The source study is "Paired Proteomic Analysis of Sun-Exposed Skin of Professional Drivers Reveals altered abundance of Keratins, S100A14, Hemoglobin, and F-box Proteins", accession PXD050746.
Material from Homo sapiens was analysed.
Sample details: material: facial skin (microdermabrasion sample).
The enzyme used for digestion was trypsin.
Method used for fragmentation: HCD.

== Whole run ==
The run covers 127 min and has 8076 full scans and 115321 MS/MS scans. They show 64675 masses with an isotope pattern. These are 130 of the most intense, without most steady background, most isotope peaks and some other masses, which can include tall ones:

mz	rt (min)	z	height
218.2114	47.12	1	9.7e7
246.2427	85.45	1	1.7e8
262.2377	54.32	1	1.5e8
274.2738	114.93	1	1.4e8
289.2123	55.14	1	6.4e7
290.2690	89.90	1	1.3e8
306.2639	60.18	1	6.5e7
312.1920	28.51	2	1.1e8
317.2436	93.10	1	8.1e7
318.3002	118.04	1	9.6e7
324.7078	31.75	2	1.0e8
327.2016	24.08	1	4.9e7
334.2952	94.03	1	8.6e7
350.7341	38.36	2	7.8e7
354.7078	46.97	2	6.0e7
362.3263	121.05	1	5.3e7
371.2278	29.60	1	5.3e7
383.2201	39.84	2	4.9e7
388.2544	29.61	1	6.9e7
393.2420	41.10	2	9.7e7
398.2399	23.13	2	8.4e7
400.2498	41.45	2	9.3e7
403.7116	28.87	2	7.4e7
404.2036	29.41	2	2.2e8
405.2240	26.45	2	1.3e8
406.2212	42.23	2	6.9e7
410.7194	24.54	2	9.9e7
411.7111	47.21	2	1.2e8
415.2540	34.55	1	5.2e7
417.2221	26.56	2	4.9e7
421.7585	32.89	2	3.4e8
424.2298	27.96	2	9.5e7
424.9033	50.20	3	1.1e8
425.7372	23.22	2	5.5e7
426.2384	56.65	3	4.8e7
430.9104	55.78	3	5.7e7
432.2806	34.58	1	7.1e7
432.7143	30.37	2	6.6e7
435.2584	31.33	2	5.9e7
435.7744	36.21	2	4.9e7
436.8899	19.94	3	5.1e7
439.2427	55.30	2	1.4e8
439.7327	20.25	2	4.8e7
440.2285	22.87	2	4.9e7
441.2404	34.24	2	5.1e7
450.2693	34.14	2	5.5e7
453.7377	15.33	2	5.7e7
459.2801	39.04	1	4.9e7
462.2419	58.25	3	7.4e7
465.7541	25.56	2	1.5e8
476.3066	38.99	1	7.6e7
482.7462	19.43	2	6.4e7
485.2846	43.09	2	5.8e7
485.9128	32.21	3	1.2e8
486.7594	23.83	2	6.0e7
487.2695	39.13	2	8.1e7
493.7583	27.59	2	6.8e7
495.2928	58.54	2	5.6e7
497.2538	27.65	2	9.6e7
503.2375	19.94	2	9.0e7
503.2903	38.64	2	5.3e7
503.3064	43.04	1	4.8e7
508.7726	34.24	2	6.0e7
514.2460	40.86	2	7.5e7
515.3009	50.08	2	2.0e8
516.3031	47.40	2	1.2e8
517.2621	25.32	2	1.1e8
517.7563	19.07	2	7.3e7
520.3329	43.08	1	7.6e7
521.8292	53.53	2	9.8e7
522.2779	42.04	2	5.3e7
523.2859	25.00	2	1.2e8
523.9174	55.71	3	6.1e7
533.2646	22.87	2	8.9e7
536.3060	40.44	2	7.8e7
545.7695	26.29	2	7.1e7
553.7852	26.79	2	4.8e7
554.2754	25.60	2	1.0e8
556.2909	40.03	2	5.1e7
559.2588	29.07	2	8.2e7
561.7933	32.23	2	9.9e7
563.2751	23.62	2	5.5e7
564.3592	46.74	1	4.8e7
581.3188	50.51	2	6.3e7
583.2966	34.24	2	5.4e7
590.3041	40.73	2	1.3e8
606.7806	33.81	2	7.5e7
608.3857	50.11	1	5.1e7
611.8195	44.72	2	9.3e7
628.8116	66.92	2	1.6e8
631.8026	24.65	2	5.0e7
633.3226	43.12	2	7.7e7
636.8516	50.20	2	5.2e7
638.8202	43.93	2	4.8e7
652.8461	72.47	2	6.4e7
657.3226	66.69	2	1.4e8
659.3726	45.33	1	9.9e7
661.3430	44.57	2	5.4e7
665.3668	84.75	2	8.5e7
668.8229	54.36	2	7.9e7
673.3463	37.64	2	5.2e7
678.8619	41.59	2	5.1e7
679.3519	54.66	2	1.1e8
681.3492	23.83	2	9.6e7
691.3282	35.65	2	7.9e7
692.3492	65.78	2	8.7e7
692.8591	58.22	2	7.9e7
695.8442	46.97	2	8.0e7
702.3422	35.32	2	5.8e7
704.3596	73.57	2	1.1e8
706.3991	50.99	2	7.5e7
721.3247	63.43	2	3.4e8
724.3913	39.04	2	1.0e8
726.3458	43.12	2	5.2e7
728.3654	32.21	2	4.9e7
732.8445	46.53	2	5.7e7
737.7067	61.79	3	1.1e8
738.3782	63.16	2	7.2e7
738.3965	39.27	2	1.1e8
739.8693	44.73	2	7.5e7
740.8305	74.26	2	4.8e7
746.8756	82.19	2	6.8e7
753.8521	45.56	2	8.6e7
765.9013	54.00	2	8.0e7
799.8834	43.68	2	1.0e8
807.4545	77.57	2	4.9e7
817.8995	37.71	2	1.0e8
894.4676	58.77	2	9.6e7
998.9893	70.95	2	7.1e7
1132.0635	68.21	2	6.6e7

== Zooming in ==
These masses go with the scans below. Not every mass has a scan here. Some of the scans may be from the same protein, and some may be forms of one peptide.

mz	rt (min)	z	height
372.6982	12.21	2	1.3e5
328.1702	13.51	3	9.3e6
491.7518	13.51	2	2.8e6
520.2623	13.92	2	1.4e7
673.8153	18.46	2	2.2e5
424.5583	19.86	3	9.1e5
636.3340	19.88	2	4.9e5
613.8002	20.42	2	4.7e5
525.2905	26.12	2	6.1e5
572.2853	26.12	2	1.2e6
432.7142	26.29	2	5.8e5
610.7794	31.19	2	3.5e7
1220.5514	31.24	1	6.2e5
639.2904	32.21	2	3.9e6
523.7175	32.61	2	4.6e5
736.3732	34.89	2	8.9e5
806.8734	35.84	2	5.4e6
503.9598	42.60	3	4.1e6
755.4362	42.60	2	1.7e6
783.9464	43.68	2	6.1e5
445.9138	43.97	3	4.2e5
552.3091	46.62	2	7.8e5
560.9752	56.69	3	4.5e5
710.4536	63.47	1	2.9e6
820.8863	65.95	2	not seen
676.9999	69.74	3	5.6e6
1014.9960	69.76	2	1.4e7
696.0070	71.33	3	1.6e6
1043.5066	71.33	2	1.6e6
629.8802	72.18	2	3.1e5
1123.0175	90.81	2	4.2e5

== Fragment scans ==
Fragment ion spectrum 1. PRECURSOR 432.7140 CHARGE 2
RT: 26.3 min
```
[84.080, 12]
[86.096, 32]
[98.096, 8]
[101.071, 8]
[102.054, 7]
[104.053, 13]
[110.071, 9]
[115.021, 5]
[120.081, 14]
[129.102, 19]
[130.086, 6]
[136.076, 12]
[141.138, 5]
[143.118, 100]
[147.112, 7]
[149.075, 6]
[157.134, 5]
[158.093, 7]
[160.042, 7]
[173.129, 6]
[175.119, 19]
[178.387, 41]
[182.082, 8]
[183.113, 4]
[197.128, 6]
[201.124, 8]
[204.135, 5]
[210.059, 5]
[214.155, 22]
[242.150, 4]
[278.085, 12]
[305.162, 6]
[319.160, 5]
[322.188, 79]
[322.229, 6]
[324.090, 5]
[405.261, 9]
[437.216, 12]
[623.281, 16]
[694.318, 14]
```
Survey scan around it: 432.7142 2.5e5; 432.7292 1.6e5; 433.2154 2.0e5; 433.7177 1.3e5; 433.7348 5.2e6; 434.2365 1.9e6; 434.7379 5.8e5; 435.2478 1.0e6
Proposed peptide: IQADDFR
Posterior probability: 95%
Identified fragments: 86.096 (immonium L/I), 101.071 (immonium Q), 120.081 (immonium F), 158.093 (y1-NH3), 175.119 (y1), 214.155 (a2), 242.150 (b2), 305.162 (y2-NH3), 322.188 (y2), 437.216 (y3), 623.281 (y5)

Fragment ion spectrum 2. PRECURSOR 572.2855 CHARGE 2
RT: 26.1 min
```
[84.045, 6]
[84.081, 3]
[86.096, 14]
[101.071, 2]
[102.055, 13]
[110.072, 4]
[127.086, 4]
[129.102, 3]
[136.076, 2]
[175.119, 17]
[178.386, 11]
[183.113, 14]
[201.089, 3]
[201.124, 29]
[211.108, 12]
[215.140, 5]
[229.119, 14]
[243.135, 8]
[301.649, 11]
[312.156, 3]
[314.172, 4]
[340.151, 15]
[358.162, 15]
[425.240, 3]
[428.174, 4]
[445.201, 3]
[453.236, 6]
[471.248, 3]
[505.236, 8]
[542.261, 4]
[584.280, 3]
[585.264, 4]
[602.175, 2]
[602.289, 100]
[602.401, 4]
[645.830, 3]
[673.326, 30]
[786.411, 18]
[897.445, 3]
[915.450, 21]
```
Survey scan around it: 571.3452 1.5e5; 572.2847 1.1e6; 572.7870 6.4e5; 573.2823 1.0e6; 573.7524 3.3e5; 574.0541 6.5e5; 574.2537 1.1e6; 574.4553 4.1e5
Proposed peptide: EVELAPGASDR
Posterior probability: 99%
Identified fragments: 84.045 (immonium E-H2O), 86.096 (immonium L/I), 102.055 (a1), 175.119 (y1), 201.124 (a2), 211.108 (b2-H2O), 215.140 (internal EL-CO), 229.119 (b2), 243.135 (internal EL), 301.649 (y6 2+), 314.172 (internal ELA), 340.151 (b3-H2O), 358.162 (b3), 453.236 (b4-H2O), 471.248 (b4), 505.236 (y5), 584.280 (y6-H2O), 585.264 (y6-NH3), 602.289 (y6), 673.326 (y7), 786.411 (y8), 897.445 (y9-H2O), 915.450 (y9)

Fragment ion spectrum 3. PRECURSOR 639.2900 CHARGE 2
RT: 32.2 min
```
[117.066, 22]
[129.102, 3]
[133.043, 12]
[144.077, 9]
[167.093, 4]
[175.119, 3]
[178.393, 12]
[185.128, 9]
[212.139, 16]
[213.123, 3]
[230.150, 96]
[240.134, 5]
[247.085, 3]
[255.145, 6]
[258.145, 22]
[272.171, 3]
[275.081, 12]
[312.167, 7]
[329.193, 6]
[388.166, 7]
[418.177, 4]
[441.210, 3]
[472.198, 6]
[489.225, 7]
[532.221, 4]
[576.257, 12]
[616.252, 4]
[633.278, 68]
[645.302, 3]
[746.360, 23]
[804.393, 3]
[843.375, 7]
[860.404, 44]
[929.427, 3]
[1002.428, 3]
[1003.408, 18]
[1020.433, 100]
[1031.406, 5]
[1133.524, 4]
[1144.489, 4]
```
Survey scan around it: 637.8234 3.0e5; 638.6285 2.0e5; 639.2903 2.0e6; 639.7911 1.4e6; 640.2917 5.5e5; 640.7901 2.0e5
Proposed peptide: (cam)-SLC(cam)NLGSC(cam)GPR
Posterior probability: 85%
Identified fragments: 117.066 (a1), 133.043 (immonium C(cam)), 175.119 (y1), 230.150 (a2), 240.134 (b2-H2O), 247.085 (internal C(cam)N-CO), 255.145 (y2-NH3), 258.145 (b2), 272.171 (y2), 275.081 (internal C(cam)N), 312.167 (y3-NH3), 329.193 (y3), 388.166 (internal LC(cam)N), 418.177 (b3), 472.198 (y4-NH3), 489.225 (y4), 532.221 (b4), 576.257 (y5), 616.252 (y6-NH3), 633.278 (y6), 645.302 (b5), 746.360 (y7), 843.375 (y8-NH3), 860.404 (y8), 1002.428 (y9-H2O), 1003.408 (y9-NH3), 1020.433 (y9), 1133.524 (y10)

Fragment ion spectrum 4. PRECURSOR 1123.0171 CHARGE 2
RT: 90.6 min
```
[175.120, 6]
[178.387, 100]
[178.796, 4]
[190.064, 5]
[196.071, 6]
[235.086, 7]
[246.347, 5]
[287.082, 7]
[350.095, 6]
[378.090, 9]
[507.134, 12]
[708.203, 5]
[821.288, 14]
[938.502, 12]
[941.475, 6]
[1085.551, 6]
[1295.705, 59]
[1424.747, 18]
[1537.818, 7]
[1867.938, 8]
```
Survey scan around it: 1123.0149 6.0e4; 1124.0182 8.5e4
Proposed peptide: (cam)-C(cam)C(cam)ESNLEPLFSGYIETLR
Posterior probability: 40%
Identified fragments: 175.120 (y1), 190.064 (a1), 350.095 (a2), 378.090 (b2), 507.134 (b3), 708.203 (b5), 821.288 (b6), 938.502 (y8), 1085.551 (y9), 1295.705 (y11), 1424.747 (y12), 1537.818 (y13), 1867.938 (y16)

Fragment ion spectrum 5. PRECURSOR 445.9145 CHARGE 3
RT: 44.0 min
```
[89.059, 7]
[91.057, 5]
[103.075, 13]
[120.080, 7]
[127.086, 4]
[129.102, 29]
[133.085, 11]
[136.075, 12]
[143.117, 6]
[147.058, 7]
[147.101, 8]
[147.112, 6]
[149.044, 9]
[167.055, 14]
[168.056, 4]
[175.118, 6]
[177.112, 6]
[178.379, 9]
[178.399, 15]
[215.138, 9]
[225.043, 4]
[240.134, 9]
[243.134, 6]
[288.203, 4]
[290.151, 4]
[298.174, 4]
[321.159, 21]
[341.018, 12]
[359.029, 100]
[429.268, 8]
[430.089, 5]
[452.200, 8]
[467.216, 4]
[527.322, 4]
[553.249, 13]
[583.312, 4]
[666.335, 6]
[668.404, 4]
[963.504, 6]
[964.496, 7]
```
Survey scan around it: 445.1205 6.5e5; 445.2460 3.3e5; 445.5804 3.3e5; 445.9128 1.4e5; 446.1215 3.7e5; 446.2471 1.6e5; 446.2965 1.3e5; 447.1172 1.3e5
Proposed peptide: unassigned

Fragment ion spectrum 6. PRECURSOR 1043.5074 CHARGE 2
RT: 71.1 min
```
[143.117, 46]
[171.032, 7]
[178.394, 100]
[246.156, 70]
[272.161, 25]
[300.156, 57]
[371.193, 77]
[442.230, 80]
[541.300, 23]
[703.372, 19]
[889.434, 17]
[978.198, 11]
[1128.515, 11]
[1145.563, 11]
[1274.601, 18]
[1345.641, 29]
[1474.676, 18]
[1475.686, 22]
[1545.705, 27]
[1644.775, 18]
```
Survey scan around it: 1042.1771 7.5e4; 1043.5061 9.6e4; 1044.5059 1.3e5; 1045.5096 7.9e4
Proposed peptide: (cam)-LEAAVAEAEQQGEAALSDAR
Posterior probability: 70%
Identified fragments: 143.117 (a1), 246.156 (y2), 272.161 (a2), 300.156 (b2), 371.193 (b3), 442.230 (b4), 541.300 (b5), 703.372 (y7), 889.434 (y9), 1128.515 (y11-NH3), 1145.563 (y11), 1274.601 (y12), 1345.641 (y13), 1474.676 (y14), 1475.686 (y14 iso1), 1545.705 (y15), 1644.775 (y16)

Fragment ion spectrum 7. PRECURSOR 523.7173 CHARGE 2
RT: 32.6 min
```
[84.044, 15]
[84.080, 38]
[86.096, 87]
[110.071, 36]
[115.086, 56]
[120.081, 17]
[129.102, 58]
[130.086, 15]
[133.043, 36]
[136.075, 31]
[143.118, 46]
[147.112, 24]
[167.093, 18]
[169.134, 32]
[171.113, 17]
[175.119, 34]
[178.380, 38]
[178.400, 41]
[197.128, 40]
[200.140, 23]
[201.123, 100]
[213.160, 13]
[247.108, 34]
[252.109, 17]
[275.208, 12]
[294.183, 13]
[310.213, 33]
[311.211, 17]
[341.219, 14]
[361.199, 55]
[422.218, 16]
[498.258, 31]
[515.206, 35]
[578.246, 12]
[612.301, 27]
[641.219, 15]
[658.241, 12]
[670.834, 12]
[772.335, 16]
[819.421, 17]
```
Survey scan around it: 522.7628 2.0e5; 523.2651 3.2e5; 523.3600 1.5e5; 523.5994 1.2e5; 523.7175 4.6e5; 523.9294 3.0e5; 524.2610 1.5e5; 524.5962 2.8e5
Proposed peptide: (pyro)-QYC(cam)NHWR
Posterior probability: 99%
Identified fragments: 84.044 (a1), 110.071 (immonium H), 133.043 (immonium C(cam)), 136.075 (immonium Y), 175.119 (y1), 247.108 (a2), 361.199 (y2), 498.258 (y3), 515.206 (prec-NH3 2+), 612.301 (y4), 772.335 (y5)

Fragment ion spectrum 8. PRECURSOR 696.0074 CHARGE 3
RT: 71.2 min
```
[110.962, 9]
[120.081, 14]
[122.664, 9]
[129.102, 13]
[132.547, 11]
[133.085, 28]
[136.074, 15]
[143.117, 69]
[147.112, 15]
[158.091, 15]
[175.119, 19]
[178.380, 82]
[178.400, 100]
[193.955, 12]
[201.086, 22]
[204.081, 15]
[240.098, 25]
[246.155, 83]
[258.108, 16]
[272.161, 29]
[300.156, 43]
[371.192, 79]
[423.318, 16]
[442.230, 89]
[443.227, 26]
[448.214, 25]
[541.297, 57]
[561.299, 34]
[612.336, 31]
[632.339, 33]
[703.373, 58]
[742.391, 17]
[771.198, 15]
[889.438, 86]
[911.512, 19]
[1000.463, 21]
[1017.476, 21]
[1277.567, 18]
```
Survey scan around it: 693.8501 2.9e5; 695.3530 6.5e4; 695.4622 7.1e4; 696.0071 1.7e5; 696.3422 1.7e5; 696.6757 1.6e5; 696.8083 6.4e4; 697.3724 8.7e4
Proposed peptide: (cam)-LEAAVAEAEQQGEAALSDAR
Posterior probability: 75%
Identified fragments: 143.117 (a1), 158.091 (y1-NH3), 175.119 (y1), 201.086 (internal EA), 240.098 (internal EQ-H2O), 246.155 (y2), 258.108 (internal EQ), 272.161 (a2), 300.156 (b2), 371.192 (b3), 442.230 (b4), 448.214 (y4), 541.297 (b5), 561.299 (y5), 612.336 (b6), 632.339 (y6), 703.373 (y7), 889.438 (y9), 1000.463 (y10-NH3)

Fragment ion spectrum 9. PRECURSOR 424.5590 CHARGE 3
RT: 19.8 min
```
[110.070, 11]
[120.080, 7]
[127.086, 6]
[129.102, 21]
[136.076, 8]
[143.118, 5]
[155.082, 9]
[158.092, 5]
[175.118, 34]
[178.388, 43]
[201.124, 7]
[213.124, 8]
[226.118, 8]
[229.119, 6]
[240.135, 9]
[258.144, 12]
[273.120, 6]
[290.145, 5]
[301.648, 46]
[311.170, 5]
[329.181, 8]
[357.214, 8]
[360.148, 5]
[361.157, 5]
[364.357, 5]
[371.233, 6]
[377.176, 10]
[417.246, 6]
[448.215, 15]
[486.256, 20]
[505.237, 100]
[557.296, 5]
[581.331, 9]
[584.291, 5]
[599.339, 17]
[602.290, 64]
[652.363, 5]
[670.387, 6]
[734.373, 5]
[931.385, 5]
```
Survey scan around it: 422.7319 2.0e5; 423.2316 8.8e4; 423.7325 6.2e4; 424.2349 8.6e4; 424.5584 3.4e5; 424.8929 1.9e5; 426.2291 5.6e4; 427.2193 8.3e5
Compared with scan 2, the neutral mass is about 128.10 Da heavier. Shared peaks include that scan's y1, y5, y6 and y6 2+. Shifted by that mass: scan 2's b2 to 357.214 (b3 here), b3 to 486.256 (b4 here), b4 to 599.339 (b5 here).
Proposed peptide: KEVELAPGASDR
Posterior probability: 99%
Identified fragments: 127.086 (internal PG-CO), 155.082 (internal PG), 158.092 (y1-NH3), 175.118 (y1), 201.124 (internal EV-CO), 226.118 (internal APG), 229.119 (internal EV), 240.135 (b2-H2O), 258.144 (b2), 273.120 (y2-NH3), 290.145 (y2), 301.648 (y6 2+), 357.214 (b3), 360.148 (y3-NH3), 377.176 (y3), 448.215 (y4), 486.256 (b4), 505.237 (y5), 581.331 (b5-H2O), 599.339 (b5), 602.290 (y6), 652.363 (b6-H2O)

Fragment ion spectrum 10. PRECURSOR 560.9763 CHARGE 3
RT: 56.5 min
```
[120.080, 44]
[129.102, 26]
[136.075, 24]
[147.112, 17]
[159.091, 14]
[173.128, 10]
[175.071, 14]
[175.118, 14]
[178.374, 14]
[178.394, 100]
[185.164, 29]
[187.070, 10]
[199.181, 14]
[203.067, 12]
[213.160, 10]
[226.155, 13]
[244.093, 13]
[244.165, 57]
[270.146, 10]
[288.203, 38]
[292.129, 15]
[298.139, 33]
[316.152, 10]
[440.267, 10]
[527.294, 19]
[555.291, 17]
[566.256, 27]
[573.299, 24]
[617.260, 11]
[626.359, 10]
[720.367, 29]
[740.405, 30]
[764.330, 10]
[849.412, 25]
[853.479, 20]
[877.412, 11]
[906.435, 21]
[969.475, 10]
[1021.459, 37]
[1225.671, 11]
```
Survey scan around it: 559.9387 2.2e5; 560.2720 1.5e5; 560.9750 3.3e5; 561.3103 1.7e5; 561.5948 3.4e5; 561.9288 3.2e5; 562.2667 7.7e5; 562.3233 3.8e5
Proposed peptide: LVDQGAMLLNVSGHVK
Posterior probability: 99%
Identified fragments: 129.102 (y1-H2O), 147.112 (y1), 185.164 (a2), 213.160 (b2), 440.267 (y4), 527.294 (y5), 555.291 (prec-NH3 3+), 626.359 (y6), 740.405 (y7), 853.479 (y8), 1225.671 (y12)

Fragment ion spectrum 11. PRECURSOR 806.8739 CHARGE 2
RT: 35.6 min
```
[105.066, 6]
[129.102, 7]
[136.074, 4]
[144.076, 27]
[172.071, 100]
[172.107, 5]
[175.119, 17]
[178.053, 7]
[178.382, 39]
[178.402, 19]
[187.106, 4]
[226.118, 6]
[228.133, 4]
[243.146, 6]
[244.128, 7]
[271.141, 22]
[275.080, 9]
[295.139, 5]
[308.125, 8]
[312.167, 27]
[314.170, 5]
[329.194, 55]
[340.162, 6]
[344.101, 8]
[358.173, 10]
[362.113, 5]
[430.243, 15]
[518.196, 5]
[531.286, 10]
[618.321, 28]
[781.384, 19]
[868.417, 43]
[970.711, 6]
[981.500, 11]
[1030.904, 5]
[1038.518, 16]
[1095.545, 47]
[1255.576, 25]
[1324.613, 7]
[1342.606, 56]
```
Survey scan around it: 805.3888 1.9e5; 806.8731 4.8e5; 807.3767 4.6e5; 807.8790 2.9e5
Proposed peptide: (cam)-GGVSC(cam)GGLSYSTTPGR
Posterior probability: 75%
Identified fragments: 136.074 (immonium Y), 144.076 (a2), 172.071 (b2), 175.119 (y1), 187.106 (internal VS), 226.118 (internal GVS-H2O), 228.133 (internal GGL), 243.146 (a3), 244.128 (internal GVS), 271.141 (b3), 275.080 (internal C(cam)GG), 312.167 (y3-NH3), 329.194 (y3), 340.162 (b4-H2O), 358.173 (b4), 362.113 (internal SC(cam)GG), 430.243 (y4), 531.286 (y5), 618.321 (y6), 781.384 (y7), 868.417 (y8), 981.500 (y9), 1038.518 (y10), 1095.545 (y11), 1255.576 (y12), 1342.606 (y13)

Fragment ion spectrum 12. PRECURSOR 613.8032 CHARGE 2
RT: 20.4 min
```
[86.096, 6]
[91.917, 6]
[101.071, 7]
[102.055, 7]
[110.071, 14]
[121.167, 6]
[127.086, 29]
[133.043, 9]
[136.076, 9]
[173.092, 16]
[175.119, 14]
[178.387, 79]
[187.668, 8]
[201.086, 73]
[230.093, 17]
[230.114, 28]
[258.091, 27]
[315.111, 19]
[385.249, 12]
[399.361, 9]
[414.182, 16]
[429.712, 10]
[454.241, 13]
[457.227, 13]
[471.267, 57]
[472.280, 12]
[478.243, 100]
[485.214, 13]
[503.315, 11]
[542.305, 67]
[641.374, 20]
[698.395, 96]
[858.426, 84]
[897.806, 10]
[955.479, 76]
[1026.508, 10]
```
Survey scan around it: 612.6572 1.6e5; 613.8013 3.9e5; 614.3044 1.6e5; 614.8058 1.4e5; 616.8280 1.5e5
Proposed peptide: AEAPC(cam)GVAPQAR
Posterior probability: 99%
Identified fragments: 101.071 (immonium Q), 102.055 (immonium E), 133.043 (immonium C(cam)), 173.092 (a2), 175.119 (y1), 201.086 (b2), 258.091 (internal PC(cam)), 315.111 (internal PC(cam)G), 414.182 (internal PC(cam)GV), 429.712 (y8 2+), 454.241 (y4-NH3), 471.267 (y4), 478.243 (y9 2+), 542.305 (y5), 641.374 (y6), 698.395 (y7), 858.426 (y8), 955.479 (y9), 1026.508 (y10)

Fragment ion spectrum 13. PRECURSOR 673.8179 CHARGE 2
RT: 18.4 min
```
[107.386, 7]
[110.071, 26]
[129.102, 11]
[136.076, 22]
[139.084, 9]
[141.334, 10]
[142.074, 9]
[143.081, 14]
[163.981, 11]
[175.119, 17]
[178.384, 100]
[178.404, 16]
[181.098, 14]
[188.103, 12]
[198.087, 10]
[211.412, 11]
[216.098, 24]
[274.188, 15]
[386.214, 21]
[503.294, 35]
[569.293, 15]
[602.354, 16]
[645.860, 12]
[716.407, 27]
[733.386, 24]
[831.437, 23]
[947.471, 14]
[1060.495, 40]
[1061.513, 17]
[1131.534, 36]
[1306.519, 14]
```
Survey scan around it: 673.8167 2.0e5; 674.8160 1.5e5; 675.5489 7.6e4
Proposed peptide: NTANDDNVTQVR
Posterior probability: 99%
Identified fragments: 175.119 (y1), 188.103 (a2), 198.087 (b2-H2O), 216.098 (b2), 274.188 (y2), 503.294 (y4), 716.407 (y6), 831.437 (y7), 1060.495 (y9), 1131.534 (y10)

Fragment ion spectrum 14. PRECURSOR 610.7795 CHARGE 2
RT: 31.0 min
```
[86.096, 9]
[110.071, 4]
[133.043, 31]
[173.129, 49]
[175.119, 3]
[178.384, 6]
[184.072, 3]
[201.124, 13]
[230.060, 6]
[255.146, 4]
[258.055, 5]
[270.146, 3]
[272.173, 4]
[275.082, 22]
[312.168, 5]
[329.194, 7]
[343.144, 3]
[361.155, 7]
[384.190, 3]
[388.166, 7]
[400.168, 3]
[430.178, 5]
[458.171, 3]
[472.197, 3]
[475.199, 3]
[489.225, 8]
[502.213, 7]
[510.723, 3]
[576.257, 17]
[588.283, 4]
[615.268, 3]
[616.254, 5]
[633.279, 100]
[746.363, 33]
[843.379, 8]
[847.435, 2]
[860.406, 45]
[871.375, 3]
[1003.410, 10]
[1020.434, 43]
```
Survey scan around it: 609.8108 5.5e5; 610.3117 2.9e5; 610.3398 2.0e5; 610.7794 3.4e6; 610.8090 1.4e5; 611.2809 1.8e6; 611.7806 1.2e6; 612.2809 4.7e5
Compared with scan 3, this peptide measures about 57.02 Da lighter. The peaks in common include scan 3's y2, y3, y4, y5, y6, y7, y8 and y9. Moved by the same mass: scan 3's b2 to 201.124, b3 to 361.155, b4 to 475.199, b5 to 588.283.
Proposed peptide: SLC(cam)NLGSC(cam)GPR
Posterior probability: 99%
Identified fragments: 86.096 (immonium L/I), 133.043 (immonium C(cam)), 173.129 (a2), 175.119 (y1), 201.124 (b2), 255.146 (y2-NH3), 272.173 (y2), 275.082 (internal C(cam)N), 312.168 (y3-NH3), 329.194 (y3), 343.144 (b3-H2O), 361.155 (b3), 388.166 (internal LC(cam)N), 458.171 (b4-NH3), 472.197 (y4-NH3), 475.199 (b4), 489.225 (y4), 502.213 (y9-NH3 2+), 510.723 (y9 2+), 576.257 (y5), 588.283 (b5), 615.268 (y6-H2O), 616.254 (y6-NH3), 633.279 (y6), 746.363 (y7), 843.379 (y8-NH3), 860.406 (y8), 1003.410 (y9-NH3), 1020.434 (y9)

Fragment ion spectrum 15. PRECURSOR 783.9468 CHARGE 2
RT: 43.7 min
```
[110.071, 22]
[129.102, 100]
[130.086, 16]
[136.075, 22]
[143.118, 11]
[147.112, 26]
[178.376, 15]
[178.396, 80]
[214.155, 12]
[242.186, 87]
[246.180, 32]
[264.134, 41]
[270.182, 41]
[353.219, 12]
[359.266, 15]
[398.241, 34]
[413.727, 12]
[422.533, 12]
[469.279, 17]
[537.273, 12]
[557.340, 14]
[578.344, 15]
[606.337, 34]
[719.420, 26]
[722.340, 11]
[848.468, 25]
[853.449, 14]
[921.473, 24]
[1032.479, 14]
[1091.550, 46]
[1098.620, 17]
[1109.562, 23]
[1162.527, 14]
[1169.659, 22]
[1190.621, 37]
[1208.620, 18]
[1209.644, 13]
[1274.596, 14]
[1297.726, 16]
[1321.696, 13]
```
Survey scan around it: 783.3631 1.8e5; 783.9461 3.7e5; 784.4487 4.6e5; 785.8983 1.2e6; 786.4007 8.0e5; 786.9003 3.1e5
Proposed peptide: (cam)-VLQAHISDTSVIVK
Posterior probability: 65%
Identified fragments: 110.071 (immonium H), 129.102 (a1), 130.086 (y1-NH3), 147.112 (y1), 242.186 (a2), 246.180 (y2), 270.182 (b2), 359.266 (y3), 398.241 (b3), 469.279 (b4), 578.344 (a5), 606.337 (b5), 719.420 (b6), 848.468 (y8), 921.473 (b8), 1091.550 (b10-H2O), 1098.620 (y10), 1109.562 (b10), 1169.659 (y11), 1190.621 (b11-H2O), 1208.620 (b11), 1297.726 (y12), 1321.696 (b12)

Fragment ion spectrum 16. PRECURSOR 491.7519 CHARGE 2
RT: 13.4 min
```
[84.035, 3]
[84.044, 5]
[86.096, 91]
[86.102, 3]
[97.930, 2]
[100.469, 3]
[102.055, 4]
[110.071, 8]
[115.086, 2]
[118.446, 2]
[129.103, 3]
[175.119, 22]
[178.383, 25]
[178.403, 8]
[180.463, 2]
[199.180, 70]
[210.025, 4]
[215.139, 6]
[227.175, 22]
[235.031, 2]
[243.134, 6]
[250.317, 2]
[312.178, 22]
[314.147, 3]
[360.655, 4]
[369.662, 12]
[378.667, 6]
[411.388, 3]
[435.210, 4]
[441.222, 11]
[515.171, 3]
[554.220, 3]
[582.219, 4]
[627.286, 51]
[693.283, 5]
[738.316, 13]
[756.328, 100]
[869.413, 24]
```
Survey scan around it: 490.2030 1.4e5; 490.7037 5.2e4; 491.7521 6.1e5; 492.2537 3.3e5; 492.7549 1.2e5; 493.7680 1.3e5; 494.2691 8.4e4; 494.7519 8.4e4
Proposed peptide: LLEGEEHR
Posterior probability: 99%
Identified fragments: 84.044 (immonium E-H2O), 86.096 (immonium L/I), 102.055 (immonium E), 110.071 (immonium H), 175.119 (y1), 199.180 (a2), 215.139 (internal LE-CO), 227.175 (b2), 243.134 (internal LE), 312.178 (y2), 314.147 (y5 2+), 369.662 (y6-H2O 2+), 378.667 (y6 2+), 435.210 (y7 2+), 441.222 (y3), 627.286 (y5), 738.316 (y6-H2O), 756.328 (y6), 869.413 (y7)

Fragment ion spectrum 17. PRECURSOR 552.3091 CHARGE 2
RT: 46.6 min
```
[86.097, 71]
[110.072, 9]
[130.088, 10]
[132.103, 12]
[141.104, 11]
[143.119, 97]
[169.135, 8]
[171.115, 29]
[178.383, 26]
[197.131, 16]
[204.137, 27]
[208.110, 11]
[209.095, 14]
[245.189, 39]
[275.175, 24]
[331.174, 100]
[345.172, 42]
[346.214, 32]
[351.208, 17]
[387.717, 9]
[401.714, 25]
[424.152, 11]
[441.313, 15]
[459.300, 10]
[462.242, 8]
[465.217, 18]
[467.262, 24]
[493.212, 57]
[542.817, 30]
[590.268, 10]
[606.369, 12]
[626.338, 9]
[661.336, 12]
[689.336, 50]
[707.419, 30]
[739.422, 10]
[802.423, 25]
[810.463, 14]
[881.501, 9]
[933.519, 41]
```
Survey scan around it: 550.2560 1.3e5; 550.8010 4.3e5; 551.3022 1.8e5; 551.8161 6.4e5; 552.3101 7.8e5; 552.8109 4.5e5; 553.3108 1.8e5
Proposed peptide: VAPETKAIM(ox)K
Posterior probability: 99%
Identified fragments: 86.097 (immonium L/I), 130.088 (y1-NH3), 143.119 (a2), 171.115 (b2), 467.262 (y8 2+), 606.369 (y5), 707.419 (y6), 933.519 (y8)

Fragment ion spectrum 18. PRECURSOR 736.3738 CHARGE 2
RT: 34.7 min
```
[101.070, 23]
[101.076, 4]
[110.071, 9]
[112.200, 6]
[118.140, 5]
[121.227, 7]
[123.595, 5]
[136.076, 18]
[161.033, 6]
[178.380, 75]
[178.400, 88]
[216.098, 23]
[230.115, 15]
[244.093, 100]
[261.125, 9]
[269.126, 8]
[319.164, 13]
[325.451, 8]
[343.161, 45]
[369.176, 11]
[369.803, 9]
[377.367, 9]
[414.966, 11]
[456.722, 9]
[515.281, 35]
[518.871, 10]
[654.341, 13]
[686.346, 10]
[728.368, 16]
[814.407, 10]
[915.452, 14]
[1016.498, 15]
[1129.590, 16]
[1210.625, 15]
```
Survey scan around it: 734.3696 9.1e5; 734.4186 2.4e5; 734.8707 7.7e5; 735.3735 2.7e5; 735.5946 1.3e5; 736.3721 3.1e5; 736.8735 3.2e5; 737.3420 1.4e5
Proposed peptide: (cam)-ADVLTTGAGNPVGDK
Posterior probability: 65%
Runners-up: AD(cam)VLTTGAGNPVGDK, 5%
Positional isomers that this scan does not fully resolve.
Identified fragments, assuming the first: 101.070 (a1), 216.098 (a2), 230.115 (internal TGA), 244.093 (b2), 269.126 (internal GNP), 319.164 (y3), 343.161 (b3), 369.176 (internal PVGD), 515.281 (y5), 686.346 (y7), 814.407 (y9), 915.452 (y10), 1016.498 (y11), 1129.590 (y12)

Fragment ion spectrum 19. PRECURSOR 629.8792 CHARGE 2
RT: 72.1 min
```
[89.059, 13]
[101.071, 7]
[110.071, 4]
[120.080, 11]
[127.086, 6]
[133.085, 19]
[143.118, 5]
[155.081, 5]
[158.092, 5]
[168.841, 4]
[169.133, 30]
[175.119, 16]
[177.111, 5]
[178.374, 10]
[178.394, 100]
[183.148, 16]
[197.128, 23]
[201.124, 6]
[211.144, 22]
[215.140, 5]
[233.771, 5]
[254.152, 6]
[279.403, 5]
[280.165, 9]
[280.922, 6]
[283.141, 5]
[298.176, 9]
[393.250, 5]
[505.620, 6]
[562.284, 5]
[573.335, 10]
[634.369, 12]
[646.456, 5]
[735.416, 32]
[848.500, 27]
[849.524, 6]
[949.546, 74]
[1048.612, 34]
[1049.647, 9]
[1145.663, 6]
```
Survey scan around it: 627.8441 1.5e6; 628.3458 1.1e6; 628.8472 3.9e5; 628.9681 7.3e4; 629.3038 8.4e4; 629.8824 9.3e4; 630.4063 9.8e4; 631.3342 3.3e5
Proposed peptide: LPVTLTNVVFR
Posterior probability: 99%
Identified fragments: 120.080 (immonium F), 158.092 (y1-NH3), 169.133 (internal PV-CO), 175.119 (y1), 183.148 (a2), 197.128 (internal PV), 201.124 (internal VT), 211.144 (b2), 215.140 (internal TL), 280.165 (internal PVT-H2O), 298.176 (internal PVT), 393.250 (b4-H2O), 573.335 (y10 2+), 634.369 (y5), 735.416 (y6), 848.500 (y7), 949.546 (y8), 1048.612 (y9), 1145.663 (y10)

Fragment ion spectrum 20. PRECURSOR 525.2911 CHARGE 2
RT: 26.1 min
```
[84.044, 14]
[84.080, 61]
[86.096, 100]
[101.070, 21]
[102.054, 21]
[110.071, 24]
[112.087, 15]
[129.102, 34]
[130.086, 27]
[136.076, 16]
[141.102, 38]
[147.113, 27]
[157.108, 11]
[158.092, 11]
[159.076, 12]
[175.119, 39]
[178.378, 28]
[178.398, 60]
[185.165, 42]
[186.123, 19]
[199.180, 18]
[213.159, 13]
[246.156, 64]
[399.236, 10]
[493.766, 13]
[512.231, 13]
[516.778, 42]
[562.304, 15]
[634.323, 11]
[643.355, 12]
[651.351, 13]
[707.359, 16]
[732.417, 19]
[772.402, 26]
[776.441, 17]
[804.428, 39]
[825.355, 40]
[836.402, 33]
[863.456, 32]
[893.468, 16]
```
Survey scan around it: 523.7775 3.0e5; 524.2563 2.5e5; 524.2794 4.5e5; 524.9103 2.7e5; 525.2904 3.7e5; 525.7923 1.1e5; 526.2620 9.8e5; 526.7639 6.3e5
Proposed peptide: RIEYIEAR
Posterior probability: 99%
Identified fragments: 84.044 (immonium E-H2O), 86.096 (immonium L/I), 102.054 (immonium E), 112.087 (immonium R-NH3), 136.076 (immonium Y), 157.108 (y1-H2O), 158.092 (y1-NH3), 175.119 (y1), 246.156 (y2), 399.236 (b3), 516.778 (prec-NH3 2+), 562.304 (b4), 634.323 (y5-NH3), 651.351 (y5), 804.428 (b6), 893.468 (y7)

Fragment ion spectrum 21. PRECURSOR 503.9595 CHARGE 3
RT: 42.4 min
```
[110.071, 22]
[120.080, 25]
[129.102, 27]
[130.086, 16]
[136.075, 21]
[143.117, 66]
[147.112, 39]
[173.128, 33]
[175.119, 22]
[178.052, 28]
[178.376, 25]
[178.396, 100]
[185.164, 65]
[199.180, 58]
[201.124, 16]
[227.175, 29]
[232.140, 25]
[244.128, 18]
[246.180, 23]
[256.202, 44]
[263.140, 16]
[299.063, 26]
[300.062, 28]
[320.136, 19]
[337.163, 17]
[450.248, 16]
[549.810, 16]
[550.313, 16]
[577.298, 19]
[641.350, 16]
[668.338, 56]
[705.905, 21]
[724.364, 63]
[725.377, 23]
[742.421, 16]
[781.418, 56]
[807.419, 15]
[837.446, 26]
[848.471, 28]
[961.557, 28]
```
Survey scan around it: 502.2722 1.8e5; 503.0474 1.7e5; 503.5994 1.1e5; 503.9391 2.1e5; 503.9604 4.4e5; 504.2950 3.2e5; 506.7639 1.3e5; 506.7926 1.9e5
Proposed peptide: VLQAHISDTSVIVK
Posterior probability: 90%
Identified fragments: 110.071 (immonium H), 129.102 (y1-H2O), 130.086 (y1-NH3), 147.112 (y1), 185.164 (a2), 246.180 (y2), 337.163 (internal QAH), 450.248 (internal LQAH), 549.810 (y10 2+), 550.313 (y10 2+ iso1), 705.905 (y13 2+), 848.471 (y8), 961.557 (y9)

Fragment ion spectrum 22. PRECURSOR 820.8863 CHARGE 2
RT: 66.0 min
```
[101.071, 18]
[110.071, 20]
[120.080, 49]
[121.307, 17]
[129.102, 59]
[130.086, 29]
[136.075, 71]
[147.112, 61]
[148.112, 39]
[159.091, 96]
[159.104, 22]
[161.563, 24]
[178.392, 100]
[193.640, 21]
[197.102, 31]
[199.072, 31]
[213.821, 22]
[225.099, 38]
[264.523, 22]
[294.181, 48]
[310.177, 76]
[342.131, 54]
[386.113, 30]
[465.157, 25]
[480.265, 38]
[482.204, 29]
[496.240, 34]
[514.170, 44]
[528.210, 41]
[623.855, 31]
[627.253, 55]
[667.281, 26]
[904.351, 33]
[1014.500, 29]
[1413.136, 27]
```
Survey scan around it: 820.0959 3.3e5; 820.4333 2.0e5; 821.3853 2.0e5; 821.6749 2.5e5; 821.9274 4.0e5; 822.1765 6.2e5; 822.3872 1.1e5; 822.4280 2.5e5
Proposed peptide: no confident match

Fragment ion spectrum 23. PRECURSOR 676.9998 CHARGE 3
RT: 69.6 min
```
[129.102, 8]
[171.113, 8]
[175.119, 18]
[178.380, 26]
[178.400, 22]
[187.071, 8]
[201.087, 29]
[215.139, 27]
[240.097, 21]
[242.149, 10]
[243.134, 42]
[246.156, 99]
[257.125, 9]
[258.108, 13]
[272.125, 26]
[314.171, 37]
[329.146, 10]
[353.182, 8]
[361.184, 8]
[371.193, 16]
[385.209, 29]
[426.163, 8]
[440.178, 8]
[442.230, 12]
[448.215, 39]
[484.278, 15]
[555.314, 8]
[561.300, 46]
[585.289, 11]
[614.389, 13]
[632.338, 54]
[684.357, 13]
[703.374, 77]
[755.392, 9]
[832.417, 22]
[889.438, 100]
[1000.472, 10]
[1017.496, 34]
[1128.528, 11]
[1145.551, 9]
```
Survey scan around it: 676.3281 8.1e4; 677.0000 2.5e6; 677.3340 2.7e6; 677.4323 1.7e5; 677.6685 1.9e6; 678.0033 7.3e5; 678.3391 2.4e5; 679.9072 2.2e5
Proposed peptide: LEAAVAEAEQQGEAALSDAR
Posterior probability: 99%
Identified fragments: 171.113 (internal AV), 175.119 (y1), 187.071 (internal GE), 201.087 (internal EA), 215.139 (a2), 240.097 (internal EQ-H2O), 242.149 (internal AAV), 243.134 (b2), 246.156 (y2), 257.125 (internal QQ), 258.108 (internal EQ), 272.125 (internal EAA), 314.171 (b3), 329.146 (internal AEQ), 361.184 (y3), 371.193 (internal EAAV), 385.209 (b4), 448.215 (y4), 484.278 (b5), 555.314 (b6), 561.300 (y5), 632.338 (y6), 684.357 (b7), 703.374 (y7), 755.392 (b8), 832.417 (y8), 889.438 (y9), 1000.472 (y10-NH3), 1017.496 (y10), 1128.528 (y11-NH3), 1145.551 (y11)

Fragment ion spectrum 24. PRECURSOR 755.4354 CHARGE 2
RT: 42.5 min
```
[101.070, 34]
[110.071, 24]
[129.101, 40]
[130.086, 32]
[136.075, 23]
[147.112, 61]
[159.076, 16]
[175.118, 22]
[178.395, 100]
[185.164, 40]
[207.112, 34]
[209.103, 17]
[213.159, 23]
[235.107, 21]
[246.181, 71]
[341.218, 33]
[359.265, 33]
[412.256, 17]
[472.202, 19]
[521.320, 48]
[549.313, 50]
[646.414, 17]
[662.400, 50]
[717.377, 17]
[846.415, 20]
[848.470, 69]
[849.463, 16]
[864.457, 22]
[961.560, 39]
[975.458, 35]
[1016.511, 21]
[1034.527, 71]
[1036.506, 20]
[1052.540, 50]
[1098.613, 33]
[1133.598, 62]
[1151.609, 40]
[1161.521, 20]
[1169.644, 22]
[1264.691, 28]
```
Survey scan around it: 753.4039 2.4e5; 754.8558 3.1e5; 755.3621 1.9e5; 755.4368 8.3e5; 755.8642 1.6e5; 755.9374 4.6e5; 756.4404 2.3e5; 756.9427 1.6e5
The same neutral mass as scan 21, in a different charge state and at about the same time. The peaks in common include scan 21's y1, y2, y8 and y9.
Proposed peptide: VLQAHISDTSVIVK
Posterior probability: 99%
Identified fragments: 101.070 (immonium Q), 110.071 (immonium H), 129.101 (y1-H2O), 130.086 (y1-NH3), 147.112 (y1), 185.164 (a2), 209.103 (internal AH), 213.159 (b2), 246.181 (y2), 341.218 (b3), 359.265 (y3), 412.256 (b4), 521.320 (a5), 549.313 (b5), 646.414 (y6), 662.400 (b6), 848.470 (y8), 864.457 (b8), 961.560 (y9), 1034.527 (b10-H2O), 1052.540 (b10), 1098.613 (y10), 1133.598 (b11-H2O), 1151.609 (b11), 1169.644 (y11), 1264.691 (b12)

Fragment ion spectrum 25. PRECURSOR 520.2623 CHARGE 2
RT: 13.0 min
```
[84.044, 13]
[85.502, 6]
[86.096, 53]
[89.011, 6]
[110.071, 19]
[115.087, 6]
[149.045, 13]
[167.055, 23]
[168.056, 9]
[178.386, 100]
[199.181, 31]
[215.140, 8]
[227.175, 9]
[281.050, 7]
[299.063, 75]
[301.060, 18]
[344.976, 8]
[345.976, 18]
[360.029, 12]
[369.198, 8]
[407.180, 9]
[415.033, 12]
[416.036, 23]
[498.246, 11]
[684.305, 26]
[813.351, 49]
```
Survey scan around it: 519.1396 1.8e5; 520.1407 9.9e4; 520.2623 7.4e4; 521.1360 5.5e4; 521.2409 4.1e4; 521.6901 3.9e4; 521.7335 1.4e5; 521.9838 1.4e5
Against scan 16, this peptide measures about 57.02 Da heavier. Shared peaks include scan 16's b2. Moved by the same mass, divided by the ion's charge: scan 16's y2 to 369.198, y3 to 498.246, y5 to 684.305, y6 to 813.351, y6 2+ to 407.180.
Proposed peptide: LLEGEEH(cam)R
Posterior probability: 60%
Identified fragments: 84.044 (immonium E-H2O), 86.096 (immonium L/I), 110.071 (immonium H), 199.181 (a2), 227.175 (b2), 369.198 (y2), 407.180 (y6 2+), 498.246 (y3), 684.305 (y5), 813.351 (y6)

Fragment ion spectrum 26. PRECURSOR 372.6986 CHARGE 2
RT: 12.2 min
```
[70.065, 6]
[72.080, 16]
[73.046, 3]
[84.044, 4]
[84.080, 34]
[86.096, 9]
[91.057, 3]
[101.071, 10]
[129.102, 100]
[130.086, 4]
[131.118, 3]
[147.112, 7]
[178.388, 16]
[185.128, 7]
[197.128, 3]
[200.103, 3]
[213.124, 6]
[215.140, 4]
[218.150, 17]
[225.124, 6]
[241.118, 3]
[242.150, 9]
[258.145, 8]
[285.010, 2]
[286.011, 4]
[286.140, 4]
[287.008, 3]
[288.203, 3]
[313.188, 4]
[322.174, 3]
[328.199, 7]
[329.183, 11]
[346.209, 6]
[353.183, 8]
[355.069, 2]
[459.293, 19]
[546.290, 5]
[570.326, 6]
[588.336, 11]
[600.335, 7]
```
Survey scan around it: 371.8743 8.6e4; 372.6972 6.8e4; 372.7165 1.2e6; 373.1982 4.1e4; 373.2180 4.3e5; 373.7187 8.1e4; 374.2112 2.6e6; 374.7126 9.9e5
Proposed peptide: TPSGPSAK
Posterior probability: 90%
Identified fragments: 70.065 (immonium P), 84.080 (immonium K-NH3), 129.102 (y1-H2O), 130.086 (y1-NH3), 147.112 (y1), 218.150 (y2), 258.145 (a3), 286.140 (b3), 322.174 (y7 2+), 546.290 (y6)

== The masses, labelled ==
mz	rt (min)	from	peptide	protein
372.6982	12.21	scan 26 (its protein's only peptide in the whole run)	TPSGPSAK	PHRF1 (rests on one peptide)
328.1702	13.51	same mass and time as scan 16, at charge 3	LLEGEEHR	KRT85 (or a close relative)
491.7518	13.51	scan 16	LLEGEEHR	KRT85 (or a close relative)
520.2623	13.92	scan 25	LLEGEEH(cam)R (uncertain)	KRT85 (or a close relative), if the peptide is right
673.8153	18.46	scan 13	NTANDDNVTQVR	CAT
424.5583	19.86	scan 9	KEVELAPGASDR	TGM1
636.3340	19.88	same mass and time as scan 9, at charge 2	KEVELAPGASDR	TGM1
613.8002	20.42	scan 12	AEAPC(cam)GVAPQAR	PRSS8
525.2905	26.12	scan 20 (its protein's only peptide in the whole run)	RIEYIEAR	BRK1 (rests on one peptide)
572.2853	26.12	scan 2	EVELAPGASDR	TGM1
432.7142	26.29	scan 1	IQADDFR	MUC5AC
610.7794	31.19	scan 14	SLC(cam)NLGSC(cam)GPR	KRT85 (or a close relative)
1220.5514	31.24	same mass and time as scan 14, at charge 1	SLC(cam)NLGSC(cam)GPR	KRT85 (or a close relative)
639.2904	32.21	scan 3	(cam)-SLC(cam)NLGSC(cam)GPR	KRT85 (or a close relative)
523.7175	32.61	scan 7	(pyro)-QYC(cam)NHWR	GLA
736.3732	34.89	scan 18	(cam)-ADVLTTGAGNPVGDK (uncertain)	CAT, if the peptide is right
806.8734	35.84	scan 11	(cam)-GGVSC(cam)GGLSYSTTPGR (uncertain)	KRT85 (or a close relative), if the peptide is right
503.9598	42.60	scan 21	VLQAHISDTSVIVK	KRT85 (or a close relative)
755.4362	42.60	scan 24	VLQAHISDTSVIVK	KRT85 (or a close relative)
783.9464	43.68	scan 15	(cam)-VLQAHISDTSVIVK (uncertain)	KRT85 (or a close relative), if the peptide is right
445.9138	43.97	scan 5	no label	-
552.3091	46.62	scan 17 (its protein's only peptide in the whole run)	VAPETKAIM(ox)K	CPZ (rests on one peptide)
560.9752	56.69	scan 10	LVDQGAMLLNVSGHVK	TGM1
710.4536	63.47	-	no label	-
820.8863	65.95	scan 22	no label	-
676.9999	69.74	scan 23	LEAAVAEAEQQGEAALSDAR	KRT85 (or a close relative)
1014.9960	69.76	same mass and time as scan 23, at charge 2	LEAAVAEAEQQGEAALSDAR	KRT85 (or a close relative)
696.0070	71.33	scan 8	(cam)-LEAAVAEAEQQGEAALSDAR (uncertain)	KRT85 (or a close relative), if the peptide is right
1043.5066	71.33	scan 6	(cam)-LEAAVAEAEQQGEAALSDAR (uncertain)	KRT85 (or a close relative), if the peptide is right
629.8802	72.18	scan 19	LPVTLTNVVFR	TGM1
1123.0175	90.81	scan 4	(cam)-C(cam)C(cam)ESNLEPLFSGYIETLR (only a guess)	KRT85 (or a close relative), if the peptide is right

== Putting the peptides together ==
- Scans 2, 9, 10 and 19: 4 peptides of Protein-glutamine gamma-glutamyltransferase K (TGM1, P22735). These scans cover residues 634-645, 659-674 and 717-727 of its 817 residues.
- Scans 3, 14, 16, 21, 23 and 24: 4 peptides of Keratin, type II cuticular Hb5 (KRT85, P78386). These scans cover residues 55-65, 266-279, 363-382 and 426-433 of its 507 residues. 1 of the peptides could also come from a close relative. Scans 4, 6, 8, 11, 15 and 25 may belong here too.